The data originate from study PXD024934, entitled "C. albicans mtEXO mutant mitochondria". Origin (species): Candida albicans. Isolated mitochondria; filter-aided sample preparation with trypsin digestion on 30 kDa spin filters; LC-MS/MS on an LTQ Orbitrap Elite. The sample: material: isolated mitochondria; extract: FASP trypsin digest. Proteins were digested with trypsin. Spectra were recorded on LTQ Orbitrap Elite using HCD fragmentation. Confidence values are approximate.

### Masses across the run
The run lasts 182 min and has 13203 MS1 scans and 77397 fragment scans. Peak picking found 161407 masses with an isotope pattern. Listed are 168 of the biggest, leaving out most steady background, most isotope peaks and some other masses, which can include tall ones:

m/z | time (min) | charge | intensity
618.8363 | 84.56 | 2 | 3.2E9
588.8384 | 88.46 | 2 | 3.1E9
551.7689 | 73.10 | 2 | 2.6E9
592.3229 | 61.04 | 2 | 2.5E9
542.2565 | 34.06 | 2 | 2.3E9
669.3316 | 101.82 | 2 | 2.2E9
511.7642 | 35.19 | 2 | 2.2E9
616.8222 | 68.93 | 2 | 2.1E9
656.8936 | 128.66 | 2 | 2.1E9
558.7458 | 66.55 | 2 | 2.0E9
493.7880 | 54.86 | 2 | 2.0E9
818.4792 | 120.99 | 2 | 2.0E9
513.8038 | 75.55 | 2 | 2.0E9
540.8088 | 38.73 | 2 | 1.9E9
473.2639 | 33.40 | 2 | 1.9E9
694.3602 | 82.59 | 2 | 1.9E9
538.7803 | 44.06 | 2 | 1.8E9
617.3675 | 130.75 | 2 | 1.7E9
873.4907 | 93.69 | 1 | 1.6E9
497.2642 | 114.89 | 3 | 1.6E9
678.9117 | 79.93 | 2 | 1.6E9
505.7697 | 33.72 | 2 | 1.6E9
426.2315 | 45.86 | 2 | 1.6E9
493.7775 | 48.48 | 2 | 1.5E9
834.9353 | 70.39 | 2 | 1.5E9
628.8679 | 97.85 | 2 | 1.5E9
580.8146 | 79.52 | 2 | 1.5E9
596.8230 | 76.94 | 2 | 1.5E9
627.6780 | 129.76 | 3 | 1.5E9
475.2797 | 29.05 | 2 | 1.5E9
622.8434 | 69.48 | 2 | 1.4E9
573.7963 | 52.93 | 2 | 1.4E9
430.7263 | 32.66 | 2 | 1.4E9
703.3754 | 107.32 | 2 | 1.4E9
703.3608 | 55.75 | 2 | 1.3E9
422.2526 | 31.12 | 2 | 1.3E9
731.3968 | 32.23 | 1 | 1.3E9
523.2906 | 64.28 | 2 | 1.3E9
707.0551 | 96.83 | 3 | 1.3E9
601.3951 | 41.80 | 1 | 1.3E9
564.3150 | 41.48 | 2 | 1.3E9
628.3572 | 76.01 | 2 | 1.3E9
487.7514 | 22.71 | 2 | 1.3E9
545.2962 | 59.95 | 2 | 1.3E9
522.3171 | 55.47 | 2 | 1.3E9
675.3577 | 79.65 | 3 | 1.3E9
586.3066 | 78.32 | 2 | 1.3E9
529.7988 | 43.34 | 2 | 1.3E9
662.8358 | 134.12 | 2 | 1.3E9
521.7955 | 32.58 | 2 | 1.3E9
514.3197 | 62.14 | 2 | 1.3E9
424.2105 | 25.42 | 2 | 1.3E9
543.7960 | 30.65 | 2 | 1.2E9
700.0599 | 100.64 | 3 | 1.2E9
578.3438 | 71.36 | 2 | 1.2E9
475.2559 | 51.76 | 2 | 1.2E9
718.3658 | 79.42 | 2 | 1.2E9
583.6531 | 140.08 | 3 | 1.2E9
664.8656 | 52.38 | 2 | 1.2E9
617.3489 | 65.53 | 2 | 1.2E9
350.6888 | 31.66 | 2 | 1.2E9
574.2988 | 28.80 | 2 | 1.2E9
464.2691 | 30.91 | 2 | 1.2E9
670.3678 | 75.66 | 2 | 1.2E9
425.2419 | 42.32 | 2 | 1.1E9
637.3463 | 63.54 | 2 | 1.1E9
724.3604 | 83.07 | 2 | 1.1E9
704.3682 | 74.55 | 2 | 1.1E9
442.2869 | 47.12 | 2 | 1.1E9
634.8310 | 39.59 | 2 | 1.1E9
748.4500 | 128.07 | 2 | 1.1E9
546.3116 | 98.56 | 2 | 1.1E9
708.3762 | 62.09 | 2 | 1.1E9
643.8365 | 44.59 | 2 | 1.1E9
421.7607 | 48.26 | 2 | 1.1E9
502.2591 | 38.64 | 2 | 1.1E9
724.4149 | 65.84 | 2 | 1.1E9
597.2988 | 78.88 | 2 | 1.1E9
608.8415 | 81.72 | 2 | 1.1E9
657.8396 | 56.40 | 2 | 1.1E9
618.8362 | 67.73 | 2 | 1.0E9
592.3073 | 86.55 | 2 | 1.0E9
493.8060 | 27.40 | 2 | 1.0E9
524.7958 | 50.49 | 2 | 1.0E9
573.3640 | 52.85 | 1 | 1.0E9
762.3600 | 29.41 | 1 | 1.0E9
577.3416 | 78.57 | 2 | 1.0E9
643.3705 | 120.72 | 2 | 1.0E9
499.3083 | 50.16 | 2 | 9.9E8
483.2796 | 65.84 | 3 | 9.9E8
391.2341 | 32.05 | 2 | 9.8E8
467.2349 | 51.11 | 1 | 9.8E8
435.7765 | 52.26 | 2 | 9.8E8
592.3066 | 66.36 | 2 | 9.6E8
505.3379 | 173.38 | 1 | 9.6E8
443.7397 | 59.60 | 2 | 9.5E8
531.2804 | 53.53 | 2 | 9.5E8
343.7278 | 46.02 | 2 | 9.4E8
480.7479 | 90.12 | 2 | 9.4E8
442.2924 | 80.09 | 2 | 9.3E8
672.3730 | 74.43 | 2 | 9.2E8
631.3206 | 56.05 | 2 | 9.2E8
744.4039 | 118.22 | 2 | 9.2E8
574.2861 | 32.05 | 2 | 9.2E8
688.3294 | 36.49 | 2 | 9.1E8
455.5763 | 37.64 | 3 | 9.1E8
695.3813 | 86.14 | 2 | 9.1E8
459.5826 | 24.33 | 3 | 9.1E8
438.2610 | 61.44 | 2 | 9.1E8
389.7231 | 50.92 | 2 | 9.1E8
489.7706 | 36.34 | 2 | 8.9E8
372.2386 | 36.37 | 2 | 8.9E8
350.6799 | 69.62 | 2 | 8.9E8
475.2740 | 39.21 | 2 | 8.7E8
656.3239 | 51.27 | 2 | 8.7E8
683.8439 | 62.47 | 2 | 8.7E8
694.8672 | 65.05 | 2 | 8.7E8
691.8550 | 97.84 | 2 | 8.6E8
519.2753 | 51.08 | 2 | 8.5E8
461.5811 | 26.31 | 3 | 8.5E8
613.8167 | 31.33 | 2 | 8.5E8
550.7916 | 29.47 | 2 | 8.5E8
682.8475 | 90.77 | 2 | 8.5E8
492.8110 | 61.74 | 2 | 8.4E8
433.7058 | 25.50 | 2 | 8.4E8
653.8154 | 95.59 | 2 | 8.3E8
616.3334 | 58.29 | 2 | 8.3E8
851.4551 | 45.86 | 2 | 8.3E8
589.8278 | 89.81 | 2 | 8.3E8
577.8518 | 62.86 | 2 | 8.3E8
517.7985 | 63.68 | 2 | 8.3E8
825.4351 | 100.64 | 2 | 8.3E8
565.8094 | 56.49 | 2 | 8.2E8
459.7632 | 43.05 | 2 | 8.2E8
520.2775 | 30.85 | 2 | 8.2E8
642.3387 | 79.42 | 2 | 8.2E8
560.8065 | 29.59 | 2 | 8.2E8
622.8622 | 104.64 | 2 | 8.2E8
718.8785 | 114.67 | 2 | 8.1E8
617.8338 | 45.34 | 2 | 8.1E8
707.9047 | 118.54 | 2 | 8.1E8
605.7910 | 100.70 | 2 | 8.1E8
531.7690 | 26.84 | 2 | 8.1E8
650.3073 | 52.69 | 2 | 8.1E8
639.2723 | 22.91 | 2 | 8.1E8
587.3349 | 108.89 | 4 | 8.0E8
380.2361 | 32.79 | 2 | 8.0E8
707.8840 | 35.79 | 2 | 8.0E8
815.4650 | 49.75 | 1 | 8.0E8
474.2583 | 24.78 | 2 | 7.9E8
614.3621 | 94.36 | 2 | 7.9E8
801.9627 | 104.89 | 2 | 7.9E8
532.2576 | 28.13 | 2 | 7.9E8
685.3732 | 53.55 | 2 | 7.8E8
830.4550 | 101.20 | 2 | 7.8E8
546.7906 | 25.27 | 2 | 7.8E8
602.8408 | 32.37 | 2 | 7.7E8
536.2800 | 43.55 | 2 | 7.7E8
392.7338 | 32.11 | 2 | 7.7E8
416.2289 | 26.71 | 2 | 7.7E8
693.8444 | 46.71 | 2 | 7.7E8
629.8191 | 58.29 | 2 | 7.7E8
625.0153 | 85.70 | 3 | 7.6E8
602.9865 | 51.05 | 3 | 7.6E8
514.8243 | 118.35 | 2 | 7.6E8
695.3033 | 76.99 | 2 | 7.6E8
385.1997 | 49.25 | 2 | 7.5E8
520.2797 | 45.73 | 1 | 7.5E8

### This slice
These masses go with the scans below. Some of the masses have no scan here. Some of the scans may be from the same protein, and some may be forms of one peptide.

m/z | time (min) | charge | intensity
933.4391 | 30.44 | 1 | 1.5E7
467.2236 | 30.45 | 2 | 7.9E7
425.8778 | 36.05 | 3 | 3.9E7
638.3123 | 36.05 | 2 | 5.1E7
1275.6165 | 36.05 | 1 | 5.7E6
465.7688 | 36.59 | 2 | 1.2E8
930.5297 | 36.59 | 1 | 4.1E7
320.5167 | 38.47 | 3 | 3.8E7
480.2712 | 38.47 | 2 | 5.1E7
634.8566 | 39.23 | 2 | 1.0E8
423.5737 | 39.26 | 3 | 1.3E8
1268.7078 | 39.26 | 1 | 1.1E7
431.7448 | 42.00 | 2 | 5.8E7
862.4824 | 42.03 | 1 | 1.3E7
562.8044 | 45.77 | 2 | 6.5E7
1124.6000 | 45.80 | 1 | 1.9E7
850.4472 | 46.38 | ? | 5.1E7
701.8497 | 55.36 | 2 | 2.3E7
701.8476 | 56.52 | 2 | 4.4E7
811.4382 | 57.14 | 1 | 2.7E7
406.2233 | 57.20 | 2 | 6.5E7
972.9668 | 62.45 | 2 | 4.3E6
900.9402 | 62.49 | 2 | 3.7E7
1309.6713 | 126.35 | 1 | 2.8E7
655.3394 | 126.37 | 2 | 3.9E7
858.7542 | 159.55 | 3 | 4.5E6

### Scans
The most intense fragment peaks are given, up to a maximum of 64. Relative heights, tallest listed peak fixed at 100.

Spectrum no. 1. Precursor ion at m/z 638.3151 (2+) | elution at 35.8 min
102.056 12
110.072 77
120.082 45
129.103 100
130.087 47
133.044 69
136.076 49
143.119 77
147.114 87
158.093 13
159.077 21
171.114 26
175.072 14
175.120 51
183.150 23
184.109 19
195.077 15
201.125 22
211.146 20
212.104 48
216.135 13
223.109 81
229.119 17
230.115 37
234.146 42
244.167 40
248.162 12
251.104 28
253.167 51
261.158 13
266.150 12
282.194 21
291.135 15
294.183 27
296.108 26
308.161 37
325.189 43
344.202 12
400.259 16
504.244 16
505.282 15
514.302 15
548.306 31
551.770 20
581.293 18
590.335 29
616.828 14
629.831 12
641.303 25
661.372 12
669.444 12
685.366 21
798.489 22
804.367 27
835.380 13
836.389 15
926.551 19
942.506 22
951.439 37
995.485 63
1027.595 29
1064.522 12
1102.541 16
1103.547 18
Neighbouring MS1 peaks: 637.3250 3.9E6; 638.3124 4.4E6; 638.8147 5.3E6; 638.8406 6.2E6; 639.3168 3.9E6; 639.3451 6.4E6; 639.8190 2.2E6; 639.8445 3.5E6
Top hit: NPLFYHENNK
Certainty: 0.99
From: Mitochondrial 37S ribosomal protein MRP51 (CAALFM_C204790CA, A0A1D8PH91)
Fragment ions: 129.103 y1-H2O, 147.114 y1, 110.072 immonium H, 136.076 immonium Y, 212.104 b2, 130.087 y1-NH3, 120.082 immonium F, 325.189 b3, 951.439 y7, 308.161 b3-NH3, 804.367 y6, 641.303 y5, 184.109 a2, 581.293 y9^2, 504.244 y4, 195.077 b2-NH3, 261.158 y2, 1064.522 y8, 102.056 immonium E
Likely co-fragmented peptide: GLC[Carbamidomethyl]GSIHSQVSK [z=2] - 171.114 b2, 234.146 y2, 548.306 y5, 685.366 y6, 942.506 y9, 1102.541 y10

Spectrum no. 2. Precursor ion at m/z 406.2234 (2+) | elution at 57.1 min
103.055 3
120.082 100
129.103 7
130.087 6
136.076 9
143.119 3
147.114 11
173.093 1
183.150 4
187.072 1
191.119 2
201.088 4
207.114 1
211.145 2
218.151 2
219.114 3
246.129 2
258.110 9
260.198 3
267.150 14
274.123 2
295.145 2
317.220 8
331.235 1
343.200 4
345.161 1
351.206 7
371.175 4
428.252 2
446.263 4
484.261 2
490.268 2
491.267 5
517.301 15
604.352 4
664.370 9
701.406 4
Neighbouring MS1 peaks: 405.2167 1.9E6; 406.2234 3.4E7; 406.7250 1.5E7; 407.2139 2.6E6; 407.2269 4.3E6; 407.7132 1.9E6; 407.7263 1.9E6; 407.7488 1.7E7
Top hit: FFAEGIK
Certainty: 0.99
From: Mitochondrial 37S ribosomal protein MRP51 (CAALFM_C204790CA, A0A1D8PH91)
Fragment ions: 120.082 immonium F, 517.301 y5, 267.150 a2, 147.114 y1, 664.370 y6, 258.110 int AEG, 317.220 y3, 129.103 y1-H2O, 130.087 y1-NH3, 446.263 y4, 201.088 int AE, 260.198 y2, 219.114 int FA, 295.145 b2, 191.119 int FA-CO, 428.252 y4-H2O, 187.072 int EG, 173.093 int AE-CO

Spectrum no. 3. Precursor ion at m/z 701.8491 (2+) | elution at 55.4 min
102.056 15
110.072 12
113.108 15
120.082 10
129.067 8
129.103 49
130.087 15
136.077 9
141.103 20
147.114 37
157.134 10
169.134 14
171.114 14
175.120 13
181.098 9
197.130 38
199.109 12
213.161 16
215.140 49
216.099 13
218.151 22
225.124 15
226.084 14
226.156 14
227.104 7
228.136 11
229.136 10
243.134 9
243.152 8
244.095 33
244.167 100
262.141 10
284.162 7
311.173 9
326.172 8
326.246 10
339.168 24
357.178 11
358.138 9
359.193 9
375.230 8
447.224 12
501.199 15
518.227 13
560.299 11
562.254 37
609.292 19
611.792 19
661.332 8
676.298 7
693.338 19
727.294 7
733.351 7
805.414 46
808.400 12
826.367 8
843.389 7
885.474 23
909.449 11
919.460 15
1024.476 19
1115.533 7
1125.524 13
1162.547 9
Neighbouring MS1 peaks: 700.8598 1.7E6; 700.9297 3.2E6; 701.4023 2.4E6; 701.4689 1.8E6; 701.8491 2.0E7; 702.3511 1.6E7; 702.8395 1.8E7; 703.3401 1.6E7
Top hit: INEAELGEDGSIR
Certainty: 0.70
Other possibilities: something unlisted - 0.30
From: Mitochondrial 37S ribosomal protein MRP51 (CAALFM_C204790CA, A0A1D8PH91), if the peptide is right
Fragment ions: 339.168 b3-H2O, 693.338 prec-NH3^2, 102.056 immonium E, 175.120 y1, 357.178 b3, 228.136 b2, 733.351 y7
Likely co-fragmented peptide: ELNENPVSYDPK [z=2] - 147.114 y1, 243.134 b2, 244.167 y2, 359.193 y3, 609.292 y5, 805.414 y7, 919.460 y8, 1162.547 y10

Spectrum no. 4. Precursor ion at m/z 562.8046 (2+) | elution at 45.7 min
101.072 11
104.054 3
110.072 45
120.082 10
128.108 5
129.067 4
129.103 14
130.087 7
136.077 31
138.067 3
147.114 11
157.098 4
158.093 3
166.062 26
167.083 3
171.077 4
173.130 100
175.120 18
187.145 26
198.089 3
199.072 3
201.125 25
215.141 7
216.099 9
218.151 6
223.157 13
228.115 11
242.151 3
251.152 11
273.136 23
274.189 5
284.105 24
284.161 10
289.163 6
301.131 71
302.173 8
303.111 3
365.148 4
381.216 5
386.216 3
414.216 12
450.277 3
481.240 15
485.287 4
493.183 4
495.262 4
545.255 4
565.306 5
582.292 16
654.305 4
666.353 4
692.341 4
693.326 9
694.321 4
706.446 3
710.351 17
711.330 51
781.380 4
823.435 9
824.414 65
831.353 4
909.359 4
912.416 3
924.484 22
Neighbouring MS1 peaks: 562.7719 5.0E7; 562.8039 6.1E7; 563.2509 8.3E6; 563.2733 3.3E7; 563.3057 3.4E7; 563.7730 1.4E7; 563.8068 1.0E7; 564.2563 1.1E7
Top hit: SITLQSNYAK
Certainty: 0.99
From: Mitochondrial 37S ribosomal protein MRP51 (CAALFM_C204790CA, A0A1D8PH91)
Fragment ions: 173.130 a2, 136.077 immonium Y, 201.125 b2, 924.484 y8, 710.351 y6, 582.292 y5, 129.103 y1-H2O, 147.114 y1, 101.072 immonium Q, 284.161 b3-H2O, 693.326 y6-NH3, 823.435 y7, 302.173 b3, 130.087 y1-NH3, 218.151 y2, 381.216 y3, 365.148 int SNY, 692.341 y6-H2O, 495.262 y4

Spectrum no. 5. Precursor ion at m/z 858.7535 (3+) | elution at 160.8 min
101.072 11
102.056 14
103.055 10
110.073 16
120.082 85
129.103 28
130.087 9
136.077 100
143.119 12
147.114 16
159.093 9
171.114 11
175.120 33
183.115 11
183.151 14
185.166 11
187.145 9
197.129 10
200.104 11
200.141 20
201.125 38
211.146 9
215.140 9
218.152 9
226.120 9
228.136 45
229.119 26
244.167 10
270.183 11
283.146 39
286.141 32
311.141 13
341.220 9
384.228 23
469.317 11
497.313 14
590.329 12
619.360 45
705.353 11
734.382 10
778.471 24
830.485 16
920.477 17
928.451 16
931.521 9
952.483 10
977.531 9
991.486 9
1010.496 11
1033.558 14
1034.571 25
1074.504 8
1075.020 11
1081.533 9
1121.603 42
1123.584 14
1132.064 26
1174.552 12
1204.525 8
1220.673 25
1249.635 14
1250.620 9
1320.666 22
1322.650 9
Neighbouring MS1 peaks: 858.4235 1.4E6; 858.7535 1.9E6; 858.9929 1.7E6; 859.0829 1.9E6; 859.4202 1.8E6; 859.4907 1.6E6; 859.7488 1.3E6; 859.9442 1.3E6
Top hit: not identified

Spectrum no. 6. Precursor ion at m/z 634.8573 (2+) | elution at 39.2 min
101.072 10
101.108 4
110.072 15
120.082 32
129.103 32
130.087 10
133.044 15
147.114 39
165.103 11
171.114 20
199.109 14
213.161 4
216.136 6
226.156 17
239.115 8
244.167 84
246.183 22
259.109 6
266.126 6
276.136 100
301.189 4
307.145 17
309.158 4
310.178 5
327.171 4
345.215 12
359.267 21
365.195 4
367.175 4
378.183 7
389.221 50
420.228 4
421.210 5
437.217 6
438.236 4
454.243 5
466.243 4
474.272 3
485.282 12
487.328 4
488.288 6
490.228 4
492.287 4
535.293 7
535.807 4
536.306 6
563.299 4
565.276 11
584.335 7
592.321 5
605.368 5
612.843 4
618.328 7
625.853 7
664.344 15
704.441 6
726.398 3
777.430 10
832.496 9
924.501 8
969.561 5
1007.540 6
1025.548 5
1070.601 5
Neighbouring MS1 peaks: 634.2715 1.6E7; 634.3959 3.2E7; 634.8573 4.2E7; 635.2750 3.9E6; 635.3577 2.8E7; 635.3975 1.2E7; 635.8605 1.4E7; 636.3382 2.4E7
Top hit: TPTHQVIFTPK
Certainty: 0.99
From: Mitochondrial 37S ribosomal protein MRP51 (CAALFM_C204790CA, A0A1D8PH91)
Fragment ions: 244.167 y2, 389.221 b7^2, 147.114 y1, 120.082 immonium F, 129.103 y1-H2O, 171.114 a2, 226.156 y2-H2O, 110.072 immonium H, 664.344 b6, 199.109 b2, 345.215 y3, 485.282 y8^2, 565.276 b5, 101.072 immonium Q, 130.087 y1-NH3, 777.430 b7, 832.496 y7, 239.115 int TH, 924.501 b8, 584.335 y10^2, 625.853 prec-H2O^2, 488.288 int QVIF, 704.441 y6, 266.126 int HQ, 437.217 b4, 536.306 y9^2 13C, 1007.540 b9-H2O, 1025.548 b9, 969.561 y8, 605.368 y5, 454.243 b8-NH3^2, 1070.601 y9, 563.299 int PTHQV, 535.807 y9^2, 367.175 int THQ, 365.195 int HQV, 466.243 int THQV, 101.108 immonium K, 213.161 int VI, 492.287 y4, 474.272 y4-H2O

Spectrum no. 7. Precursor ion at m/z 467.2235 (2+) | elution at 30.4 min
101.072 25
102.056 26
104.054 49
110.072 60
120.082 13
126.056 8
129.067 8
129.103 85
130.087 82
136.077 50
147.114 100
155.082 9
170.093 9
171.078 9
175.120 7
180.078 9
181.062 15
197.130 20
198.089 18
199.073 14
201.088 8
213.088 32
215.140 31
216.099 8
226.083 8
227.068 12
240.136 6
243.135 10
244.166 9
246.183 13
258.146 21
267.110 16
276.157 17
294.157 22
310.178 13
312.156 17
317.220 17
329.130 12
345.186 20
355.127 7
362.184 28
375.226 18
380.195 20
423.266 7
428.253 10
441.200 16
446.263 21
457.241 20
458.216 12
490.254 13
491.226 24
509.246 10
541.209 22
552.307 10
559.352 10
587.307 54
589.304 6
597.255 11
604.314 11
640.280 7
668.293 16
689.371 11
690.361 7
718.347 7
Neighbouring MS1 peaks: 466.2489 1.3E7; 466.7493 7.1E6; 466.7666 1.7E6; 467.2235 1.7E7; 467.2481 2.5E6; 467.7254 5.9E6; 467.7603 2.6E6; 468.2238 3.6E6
Top hit: QSMPDVEK
Certainty: 0.99
From: Mitochondrial 37S ribosomal protein MRP51 (CAALFM_C204790CA, A0A1D8PH91)
Fragment ions: 147.114 y1, 129.103 y1-H2O, 130.087 y1-NH3, 587.307 y5, 104.054 immonium M, 102.056 immonium E, 101.072 a1, 541.209 b5-H2O, 294.157 y5^2, 258.146 y2-H2O, 198.089 b2-H2O, 375.226 y3, 312.156 int PDV, 276.157 y2, 441.200 int PDVE, 199.073 b2-NH3, 490.254 y4, 458.216 prec-H2O^2, 329.130 b3-H2O, 216.099 b2, 640.280 b6-H2O, 718.347 y6

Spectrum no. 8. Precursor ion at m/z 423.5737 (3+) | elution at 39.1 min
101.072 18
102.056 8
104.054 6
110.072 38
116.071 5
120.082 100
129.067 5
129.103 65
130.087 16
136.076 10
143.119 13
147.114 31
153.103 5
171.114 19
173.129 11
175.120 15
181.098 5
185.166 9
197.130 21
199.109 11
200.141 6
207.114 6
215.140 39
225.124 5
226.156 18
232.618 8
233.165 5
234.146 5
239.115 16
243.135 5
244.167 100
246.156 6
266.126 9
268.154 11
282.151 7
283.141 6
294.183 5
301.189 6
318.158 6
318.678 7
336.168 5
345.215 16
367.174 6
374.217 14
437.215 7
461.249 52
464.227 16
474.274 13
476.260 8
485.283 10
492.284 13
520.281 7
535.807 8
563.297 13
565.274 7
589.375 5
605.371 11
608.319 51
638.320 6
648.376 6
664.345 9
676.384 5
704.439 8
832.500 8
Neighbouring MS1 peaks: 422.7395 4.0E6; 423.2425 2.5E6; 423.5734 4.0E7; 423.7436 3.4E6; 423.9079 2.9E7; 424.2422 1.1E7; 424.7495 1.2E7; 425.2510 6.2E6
Same neutral mass as scan 6, at another charge and at about the same time. Recurring here: scan 6's y2, y3, y4, y5, y6, y7, y8^2 and y9^2.
Top hit: TPTHQVIFTPK
Certainty: 0.99
From: Mitochondrial 37S ribosomal protein MRP51 (CAALFM_C204790CA, A0A1D8PH91)
Fragment ions: 120.082 immonium F, 244.167 y2, 129.103 y1-H2O, 110.072 immonium H, 147.114 y1, 171.114 a2, 226.156 y2-H2O, 101.072 immonium Q, 464.227 int PTHQ, 239.115 int TH, 130.087 y1-NH3, 345.215 y3, 474.274 y4-H2O, 563.297 int PTHQV, 492.284 y4, 605.371 y5, 199.109 b2, 485.283 y8^2, 266.126 int HQ, 664.345 b6, 704.439 y6, 535.807 y9^2, 832.500 y7, 565.274 b5, 437.215 b4, 283.141 b5^2, 318.158 int PTH-H2O, 367.174 int THQ, 336.168 int PTH, 294.183 y5-H2O^2, 181.098 b2-H2O, 676.384 int PTHQVI

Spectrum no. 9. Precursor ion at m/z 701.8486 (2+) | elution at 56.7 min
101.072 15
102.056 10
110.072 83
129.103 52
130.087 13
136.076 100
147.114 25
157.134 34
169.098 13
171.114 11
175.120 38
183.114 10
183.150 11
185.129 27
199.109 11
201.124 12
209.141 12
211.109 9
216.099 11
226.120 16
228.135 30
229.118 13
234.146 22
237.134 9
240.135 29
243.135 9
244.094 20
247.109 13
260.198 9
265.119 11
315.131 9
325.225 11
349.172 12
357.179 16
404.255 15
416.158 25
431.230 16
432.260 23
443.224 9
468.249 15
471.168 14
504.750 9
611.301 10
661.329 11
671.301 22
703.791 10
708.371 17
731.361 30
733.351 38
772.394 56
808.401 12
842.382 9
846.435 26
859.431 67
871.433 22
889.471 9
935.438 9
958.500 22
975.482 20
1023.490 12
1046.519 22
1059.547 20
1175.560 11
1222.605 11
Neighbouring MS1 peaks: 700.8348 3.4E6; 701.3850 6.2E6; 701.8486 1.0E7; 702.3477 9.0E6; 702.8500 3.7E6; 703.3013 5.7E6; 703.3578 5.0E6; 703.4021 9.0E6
Top hit: INEAELGEDGSIR
Certainty: 0.99
From: Mitochondrial 37S ribosomal protein MRP51 (CAALFM_C204790CA, A0A1D8PH91)
Fragment ions: 733.351 y7, 175.120 y1, 228.135 b2, 846.435 y8, 432.260 y4, 1046.519 y10, 975.482 y9, 357.179 b3, 1175.560 y11, 102.056 immonium E, 211.109 b2-NH3

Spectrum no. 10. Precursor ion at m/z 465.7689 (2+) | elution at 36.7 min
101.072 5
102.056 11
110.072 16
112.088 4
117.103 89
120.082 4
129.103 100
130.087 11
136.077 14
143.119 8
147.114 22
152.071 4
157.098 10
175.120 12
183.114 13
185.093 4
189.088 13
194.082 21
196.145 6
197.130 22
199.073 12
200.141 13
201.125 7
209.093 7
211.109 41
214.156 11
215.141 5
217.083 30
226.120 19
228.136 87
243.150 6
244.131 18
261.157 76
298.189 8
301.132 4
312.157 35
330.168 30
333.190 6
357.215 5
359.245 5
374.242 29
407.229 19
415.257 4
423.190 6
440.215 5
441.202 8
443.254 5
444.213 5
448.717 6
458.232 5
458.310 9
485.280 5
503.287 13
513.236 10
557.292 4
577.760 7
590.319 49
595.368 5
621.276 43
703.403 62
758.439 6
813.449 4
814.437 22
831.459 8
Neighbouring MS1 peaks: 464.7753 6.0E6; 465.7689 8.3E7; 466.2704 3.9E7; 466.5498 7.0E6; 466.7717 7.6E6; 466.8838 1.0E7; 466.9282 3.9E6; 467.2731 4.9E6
Top hit: VQISEINK
Certainty: 0.99
From: Mitochondrial 37S ribosomal protein MRP51 (CAALFM_C204790CA, A0A1D8PH91)
Fragment ions: 129.103 y1-H2O, 228.136 b2, 261.157 y2, 703.403 y6, 590.319 y5, 211.109 b2-NH3, 312.157 int ISE-H2O, 330.168 int ISE, 217.083 int SE, 374.242 y3, 147.114 y1, 814.437 y7-NH3, 407.229 y7-H2O^2, 244.131 y2-NH3, 503.287 y4, 200.141 a2, 183.114 int IS-H2O, 189.088 int SE-CO, 199.073 int SE-H2O, 130.087 y1-NH3, 102.056 immonium E, 831.459 y7, 201.125 int IS, 357.215 y3-NH3, 101.072 immonium Q, 443.254 int ISEI, 444.213 int SEIN, 813.449 y7-H2O, 557.292 b5

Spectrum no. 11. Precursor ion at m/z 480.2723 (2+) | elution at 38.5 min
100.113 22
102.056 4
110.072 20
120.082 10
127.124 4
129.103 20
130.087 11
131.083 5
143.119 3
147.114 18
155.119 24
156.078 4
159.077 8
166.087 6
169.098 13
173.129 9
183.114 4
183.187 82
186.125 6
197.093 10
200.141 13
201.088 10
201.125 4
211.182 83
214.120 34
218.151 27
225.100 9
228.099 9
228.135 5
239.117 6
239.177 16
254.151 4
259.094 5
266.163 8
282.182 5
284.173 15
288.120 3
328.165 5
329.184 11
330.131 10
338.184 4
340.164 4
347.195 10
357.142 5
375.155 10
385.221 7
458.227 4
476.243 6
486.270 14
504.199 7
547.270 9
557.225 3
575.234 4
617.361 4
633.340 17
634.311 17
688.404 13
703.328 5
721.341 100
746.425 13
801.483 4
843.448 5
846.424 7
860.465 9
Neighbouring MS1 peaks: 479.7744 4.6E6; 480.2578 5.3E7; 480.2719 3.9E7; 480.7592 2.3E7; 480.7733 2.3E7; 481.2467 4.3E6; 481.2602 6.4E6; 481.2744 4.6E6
Top hit: VNLFTTHK
Certainty: 0.99
From: Mitochondrial 37S ribosomal protein MRP51 (CAALFM_C204790CA, A0A1D8PH91)
Fragment ions: 214.120 b2, 110.072 immonium H, 129.103 y1-H2O, 147.114 y1, 633.340 y5, 284.173 y2, 486.270 y4, 746.425 y6, 130.087 y1-NH3, 197.093 b2-NH3, 120.082 immonium F, 860.465 y7, 266.163 y2-H2O, 385.221 y3, 186.125 a2, 843.448 y7-NH3, 340.164 int TTH

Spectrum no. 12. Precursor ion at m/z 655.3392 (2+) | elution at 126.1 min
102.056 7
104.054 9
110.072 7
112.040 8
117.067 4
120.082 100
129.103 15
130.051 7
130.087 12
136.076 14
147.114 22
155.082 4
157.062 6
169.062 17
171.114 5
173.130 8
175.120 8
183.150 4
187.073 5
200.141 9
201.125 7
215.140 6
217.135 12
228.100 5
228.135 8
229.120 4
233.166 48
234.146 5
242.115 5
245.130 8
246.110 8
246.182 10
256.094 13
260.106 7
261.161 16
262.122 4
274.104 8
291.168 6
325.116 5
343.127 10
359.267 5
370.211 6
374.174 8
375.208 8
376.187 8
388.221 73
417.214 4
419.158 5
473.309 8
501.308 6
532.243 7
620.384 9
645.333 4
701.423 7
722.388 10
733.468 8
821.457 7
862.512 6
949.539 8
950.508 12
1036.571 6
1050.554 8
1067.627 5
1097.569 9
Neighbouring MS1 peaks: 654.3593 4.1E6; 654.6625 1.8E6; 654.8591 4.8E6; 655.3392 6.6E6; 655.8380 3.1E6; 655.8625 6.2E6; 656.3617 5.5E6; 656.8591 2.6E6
Top hit: [Acetyl]-SGSSSELFNLVK
Certainty: 0.99
From: Mitochondrial 37S ribosomal protein MRP51 (CAALFM_C204790CA, A0A1D8PH91)
Fragment ions: 120.082 immonium F, 147.114 y1, 169.062 b2-H2O, 129.103 y1-H2O, 256.094 b3-H2O, 130.087 y1-NH3, 246.182 y2, 343.127 b4-H2O, 620.384 y5, 246.110 a3, 274.104 b3, 733.468 y6, 473.309 y4, 949.539 y8, 102.056 a1, 130.051 b1, 862.512 y7, 1036.571 y9, 359.267 y3, 187.073 b2
Likely co-fragmented peptide: FLDSFSLIPGSK [z=2] - 234.146 y2, 261.161 b2, 291.168 y3, 376.187 b3, 388.221 y4, 501.308 y5, 701.423 y7, 1050.554 y10

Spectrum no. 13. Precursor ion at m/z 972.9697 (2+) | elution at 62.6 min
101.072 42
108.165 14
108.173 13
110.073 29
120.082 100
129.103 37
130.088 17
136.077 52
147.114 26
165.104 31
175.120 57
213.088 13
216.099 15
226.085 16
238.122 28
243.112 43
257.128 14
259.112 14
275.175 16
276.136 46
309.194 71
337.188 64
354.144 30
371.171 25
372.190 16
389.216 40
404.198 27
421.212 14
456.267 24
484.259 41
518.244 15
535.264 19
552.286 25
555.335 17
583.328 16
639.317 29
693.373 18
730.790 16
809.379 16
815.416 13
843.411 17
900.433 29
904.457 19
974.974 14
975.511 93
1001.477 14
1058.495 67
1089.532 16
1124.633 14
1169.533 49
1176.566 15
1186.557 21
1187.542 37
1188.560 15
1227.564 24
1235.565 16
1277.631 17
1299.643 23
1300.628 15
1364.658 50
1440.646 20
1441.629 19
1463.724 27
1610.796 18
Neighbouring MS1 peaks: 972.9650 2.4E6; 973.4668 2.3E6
Top hit: FQQNQIQGTGGFSYNQK
Certainty: 0.99
From: Mitochondrial 37S ribosomal protein MRP51 (CAALFM_C204790CA, A0A1D8PH91)
Fragment ions: 120.082 immonium F, 1058.495 y10, 136.077 immonium Y, 1169.533 y11-NH3, 276.136 b2, 101.072 immonium Q, 484.259 int QNQI, 389.216 y3, 129.103 y1-H2O, 900.433 y8, 639.317 y5, 404.198 b3, 147.114 y1, 552.286 y4, 371.171 int QQN, 1299.643 y12, 1186.557 y11, 535.264 y4-NH3, 843.411 y7, 130.088 y1-NH3, 372.190 y3-NH3, 275.175 y2, 518.244 b4, 216.099 int GTG, 259.112 b2-NH3, 1001.477 y9

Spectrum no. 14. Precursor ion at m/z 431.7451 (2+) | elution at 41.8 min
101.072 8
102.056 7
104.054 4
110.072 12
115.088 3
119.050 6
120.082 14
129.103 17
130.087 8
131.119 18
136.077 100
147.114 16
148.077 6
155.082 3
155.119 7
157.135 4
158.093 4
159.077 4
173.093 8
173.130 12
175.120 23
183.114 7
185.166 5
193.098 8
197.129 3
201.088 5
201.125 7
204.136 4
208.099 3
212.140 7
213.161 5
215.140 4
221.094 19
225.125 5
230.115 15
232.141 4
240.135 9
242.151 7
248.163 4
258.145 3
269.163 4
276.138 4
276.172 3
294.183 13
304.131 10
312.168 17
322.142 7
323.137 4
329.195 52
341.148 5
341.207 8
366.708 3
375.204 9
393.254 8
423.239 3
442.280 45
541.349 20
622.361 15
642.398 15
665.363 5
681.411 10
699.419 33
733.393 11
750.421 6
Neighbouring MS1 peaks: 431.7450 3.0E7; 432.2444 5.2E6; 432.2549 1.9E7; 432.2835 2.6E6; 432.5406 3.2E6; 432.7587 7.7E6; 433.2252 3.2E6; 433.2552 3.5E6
Top hit: YGTVLPGR
Certainty: 0.99
From: Mitochondrial 37S ribosomal protein MRP51 (CAALFM_C204790CA, A0A1D8PH91)
Fragment ions: 136.077 immonium Y, 329.195 y3, 442.280 y4, 699.419 y7, 175.120 y1, 541.349 y5, 221.094 b2, 312.168 y3-NH3, 642.398 y6, 173.130 int TV-CO, 681.411 y7-H2O, 304.131 b3-H2O, 240.135 int GTV-H2O, 341.207 y7-H2O^2, 193.098 a2, 183.114 int TV-H2O, 201.125 int TV, 322.142 b3, 213.161 int VL, 185.166 int VL-CO, 158.093 y1-NH3, 159.077 int GT, 232.141 y2, 155.082 int PG, 258.145 int GTV

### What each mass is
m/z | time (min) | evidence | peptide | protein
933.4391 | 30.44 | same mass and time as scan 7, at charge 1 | QSMPDVEK | Mitochondrial 37S ribosomal protein MRP51 (A0A1D8PH91)
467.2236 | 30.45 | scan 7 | QSMPDVEK | Mitochondrial 37S ribosomal protein MRP51 (A0A1D8PH91)
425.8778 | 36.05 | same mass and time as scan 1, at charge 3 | NPLFYHENNK | Mitochondrial 37S ribosomal protein MRP51 (A0A1D8PH91)
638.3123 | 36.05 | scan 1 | NPLFYHENNK | Mitochondrial 37S ribosomal protein MRP51 (A0A1D8PH91)
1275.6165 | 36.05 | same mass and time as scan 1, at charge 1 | NPLFYHENNK | Mitochondrial 37S ribosomal protein MRP51 (A0A1D8PH91)
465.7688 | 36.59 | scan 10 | VQISEINK | Mitochondrial 37S ribosomal protein MRP51 (A0A1D8PH91)
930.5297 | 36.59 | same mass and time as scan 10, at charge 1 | VQISEINK | Mitochondrial 37S ribosomal protein MRP51 (A0A1D8PH91)
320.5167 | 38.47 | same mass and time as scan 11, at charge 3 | VNLFTTHK | Mitochondrial 37S ribosomal protein MRP51 (A0A1D8PH91)
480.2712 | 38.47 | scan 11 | VNLFTTHK | Mitochondrial 37S ribosomal protein MRP51 (A0A1D8PH91)
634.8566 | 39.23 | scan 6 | TPTHQVIFTPK | Mitochondrial 37S ribosomal protein MRP51 (A0A1D8PH91)
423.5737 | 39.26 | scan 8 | TPTHQVIFTPK | Mitochondrial 37S ribosomal protein MRP51 (A0A1D8PH91)
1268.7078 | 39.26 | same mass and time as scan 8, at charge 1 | TPTHQVIFTPK | Mitochondrial 37S ribosomal protein MRP51 (A0A1D8PH91)
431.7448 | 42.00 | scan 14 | YGTVLPGR | Mitochondrial 37S ribosomal protein MRP51 (A0A1D8PH91)
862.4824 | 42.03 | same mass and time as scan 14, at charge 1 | YGTVLPGR | Mitochondrial 37S ribosomal protein MRP51 (A0A1D8PH91)
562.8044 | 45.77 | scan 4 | SITLQSNYAK | Mitochondrial 37S ribosomal protein MRP51 (A0A1D8PH91)
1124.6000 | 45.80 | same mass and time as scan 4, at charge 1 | SITLQSNYAK | Mitochondrial 37S ribosomal protein MRP51 (A0A1D8PH91)
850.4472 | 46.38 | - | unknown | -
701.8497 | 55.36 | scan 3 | INEAELGEDGSIR (uncertain) | Mitochondrial 37S ribosomal protein MRP51 (A0A1D8PH91), if the peptide is right
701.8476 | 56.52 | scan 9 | INEAELGEDGSIR | Mitochondrial 37S ribosomal protein MRP51 (A0A1D8PH91)
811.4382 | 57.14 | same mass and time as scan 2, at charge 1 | FFAEGIK | Mitochondrial 37S ribosomal protein MRP51 (A0A1D8PH91)
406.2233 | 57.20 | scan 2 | FFAEGIK | Mitochondrial 37S ribosomal protein MRP51 (A0A1D8PH91)
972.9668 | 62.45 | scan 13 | FQQNQIQGTGGFSYNQK | Mitochondrial 37S ribosomal protein MRP51 (A0A1D8PH91)
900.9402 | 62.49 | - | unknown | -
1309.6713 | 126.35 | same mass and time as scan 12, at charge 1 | [Acetyl]-SGSSSELFNLVK | Mitochondrial 37S ribosomal protein MRP51 (A0A1D8PH91)
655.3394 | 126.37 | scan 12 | [Acetyl]-SGSSSELFNLVK | Mitochondrial 37S ribosomal protein MRP51 (A0A1D8PH91)
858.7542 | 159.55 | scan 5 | unknown | -

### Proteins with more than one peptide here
- Scans 1, 2, 4, 6, 7, 8, 9, 10, 11, 12, 13 and 14: 11 peptides of Mitochondrial 37S ribosomal protein MRP51 (CAALFM_C204790CA, A0A1D8PH91). These scans cover residues 2-13, 34-44, 76-83, 109-118, 138-145, 213-220, 225-241, 253-260, 280-289 and 305-324 of its 368 residues. Scan 3 may belong here too.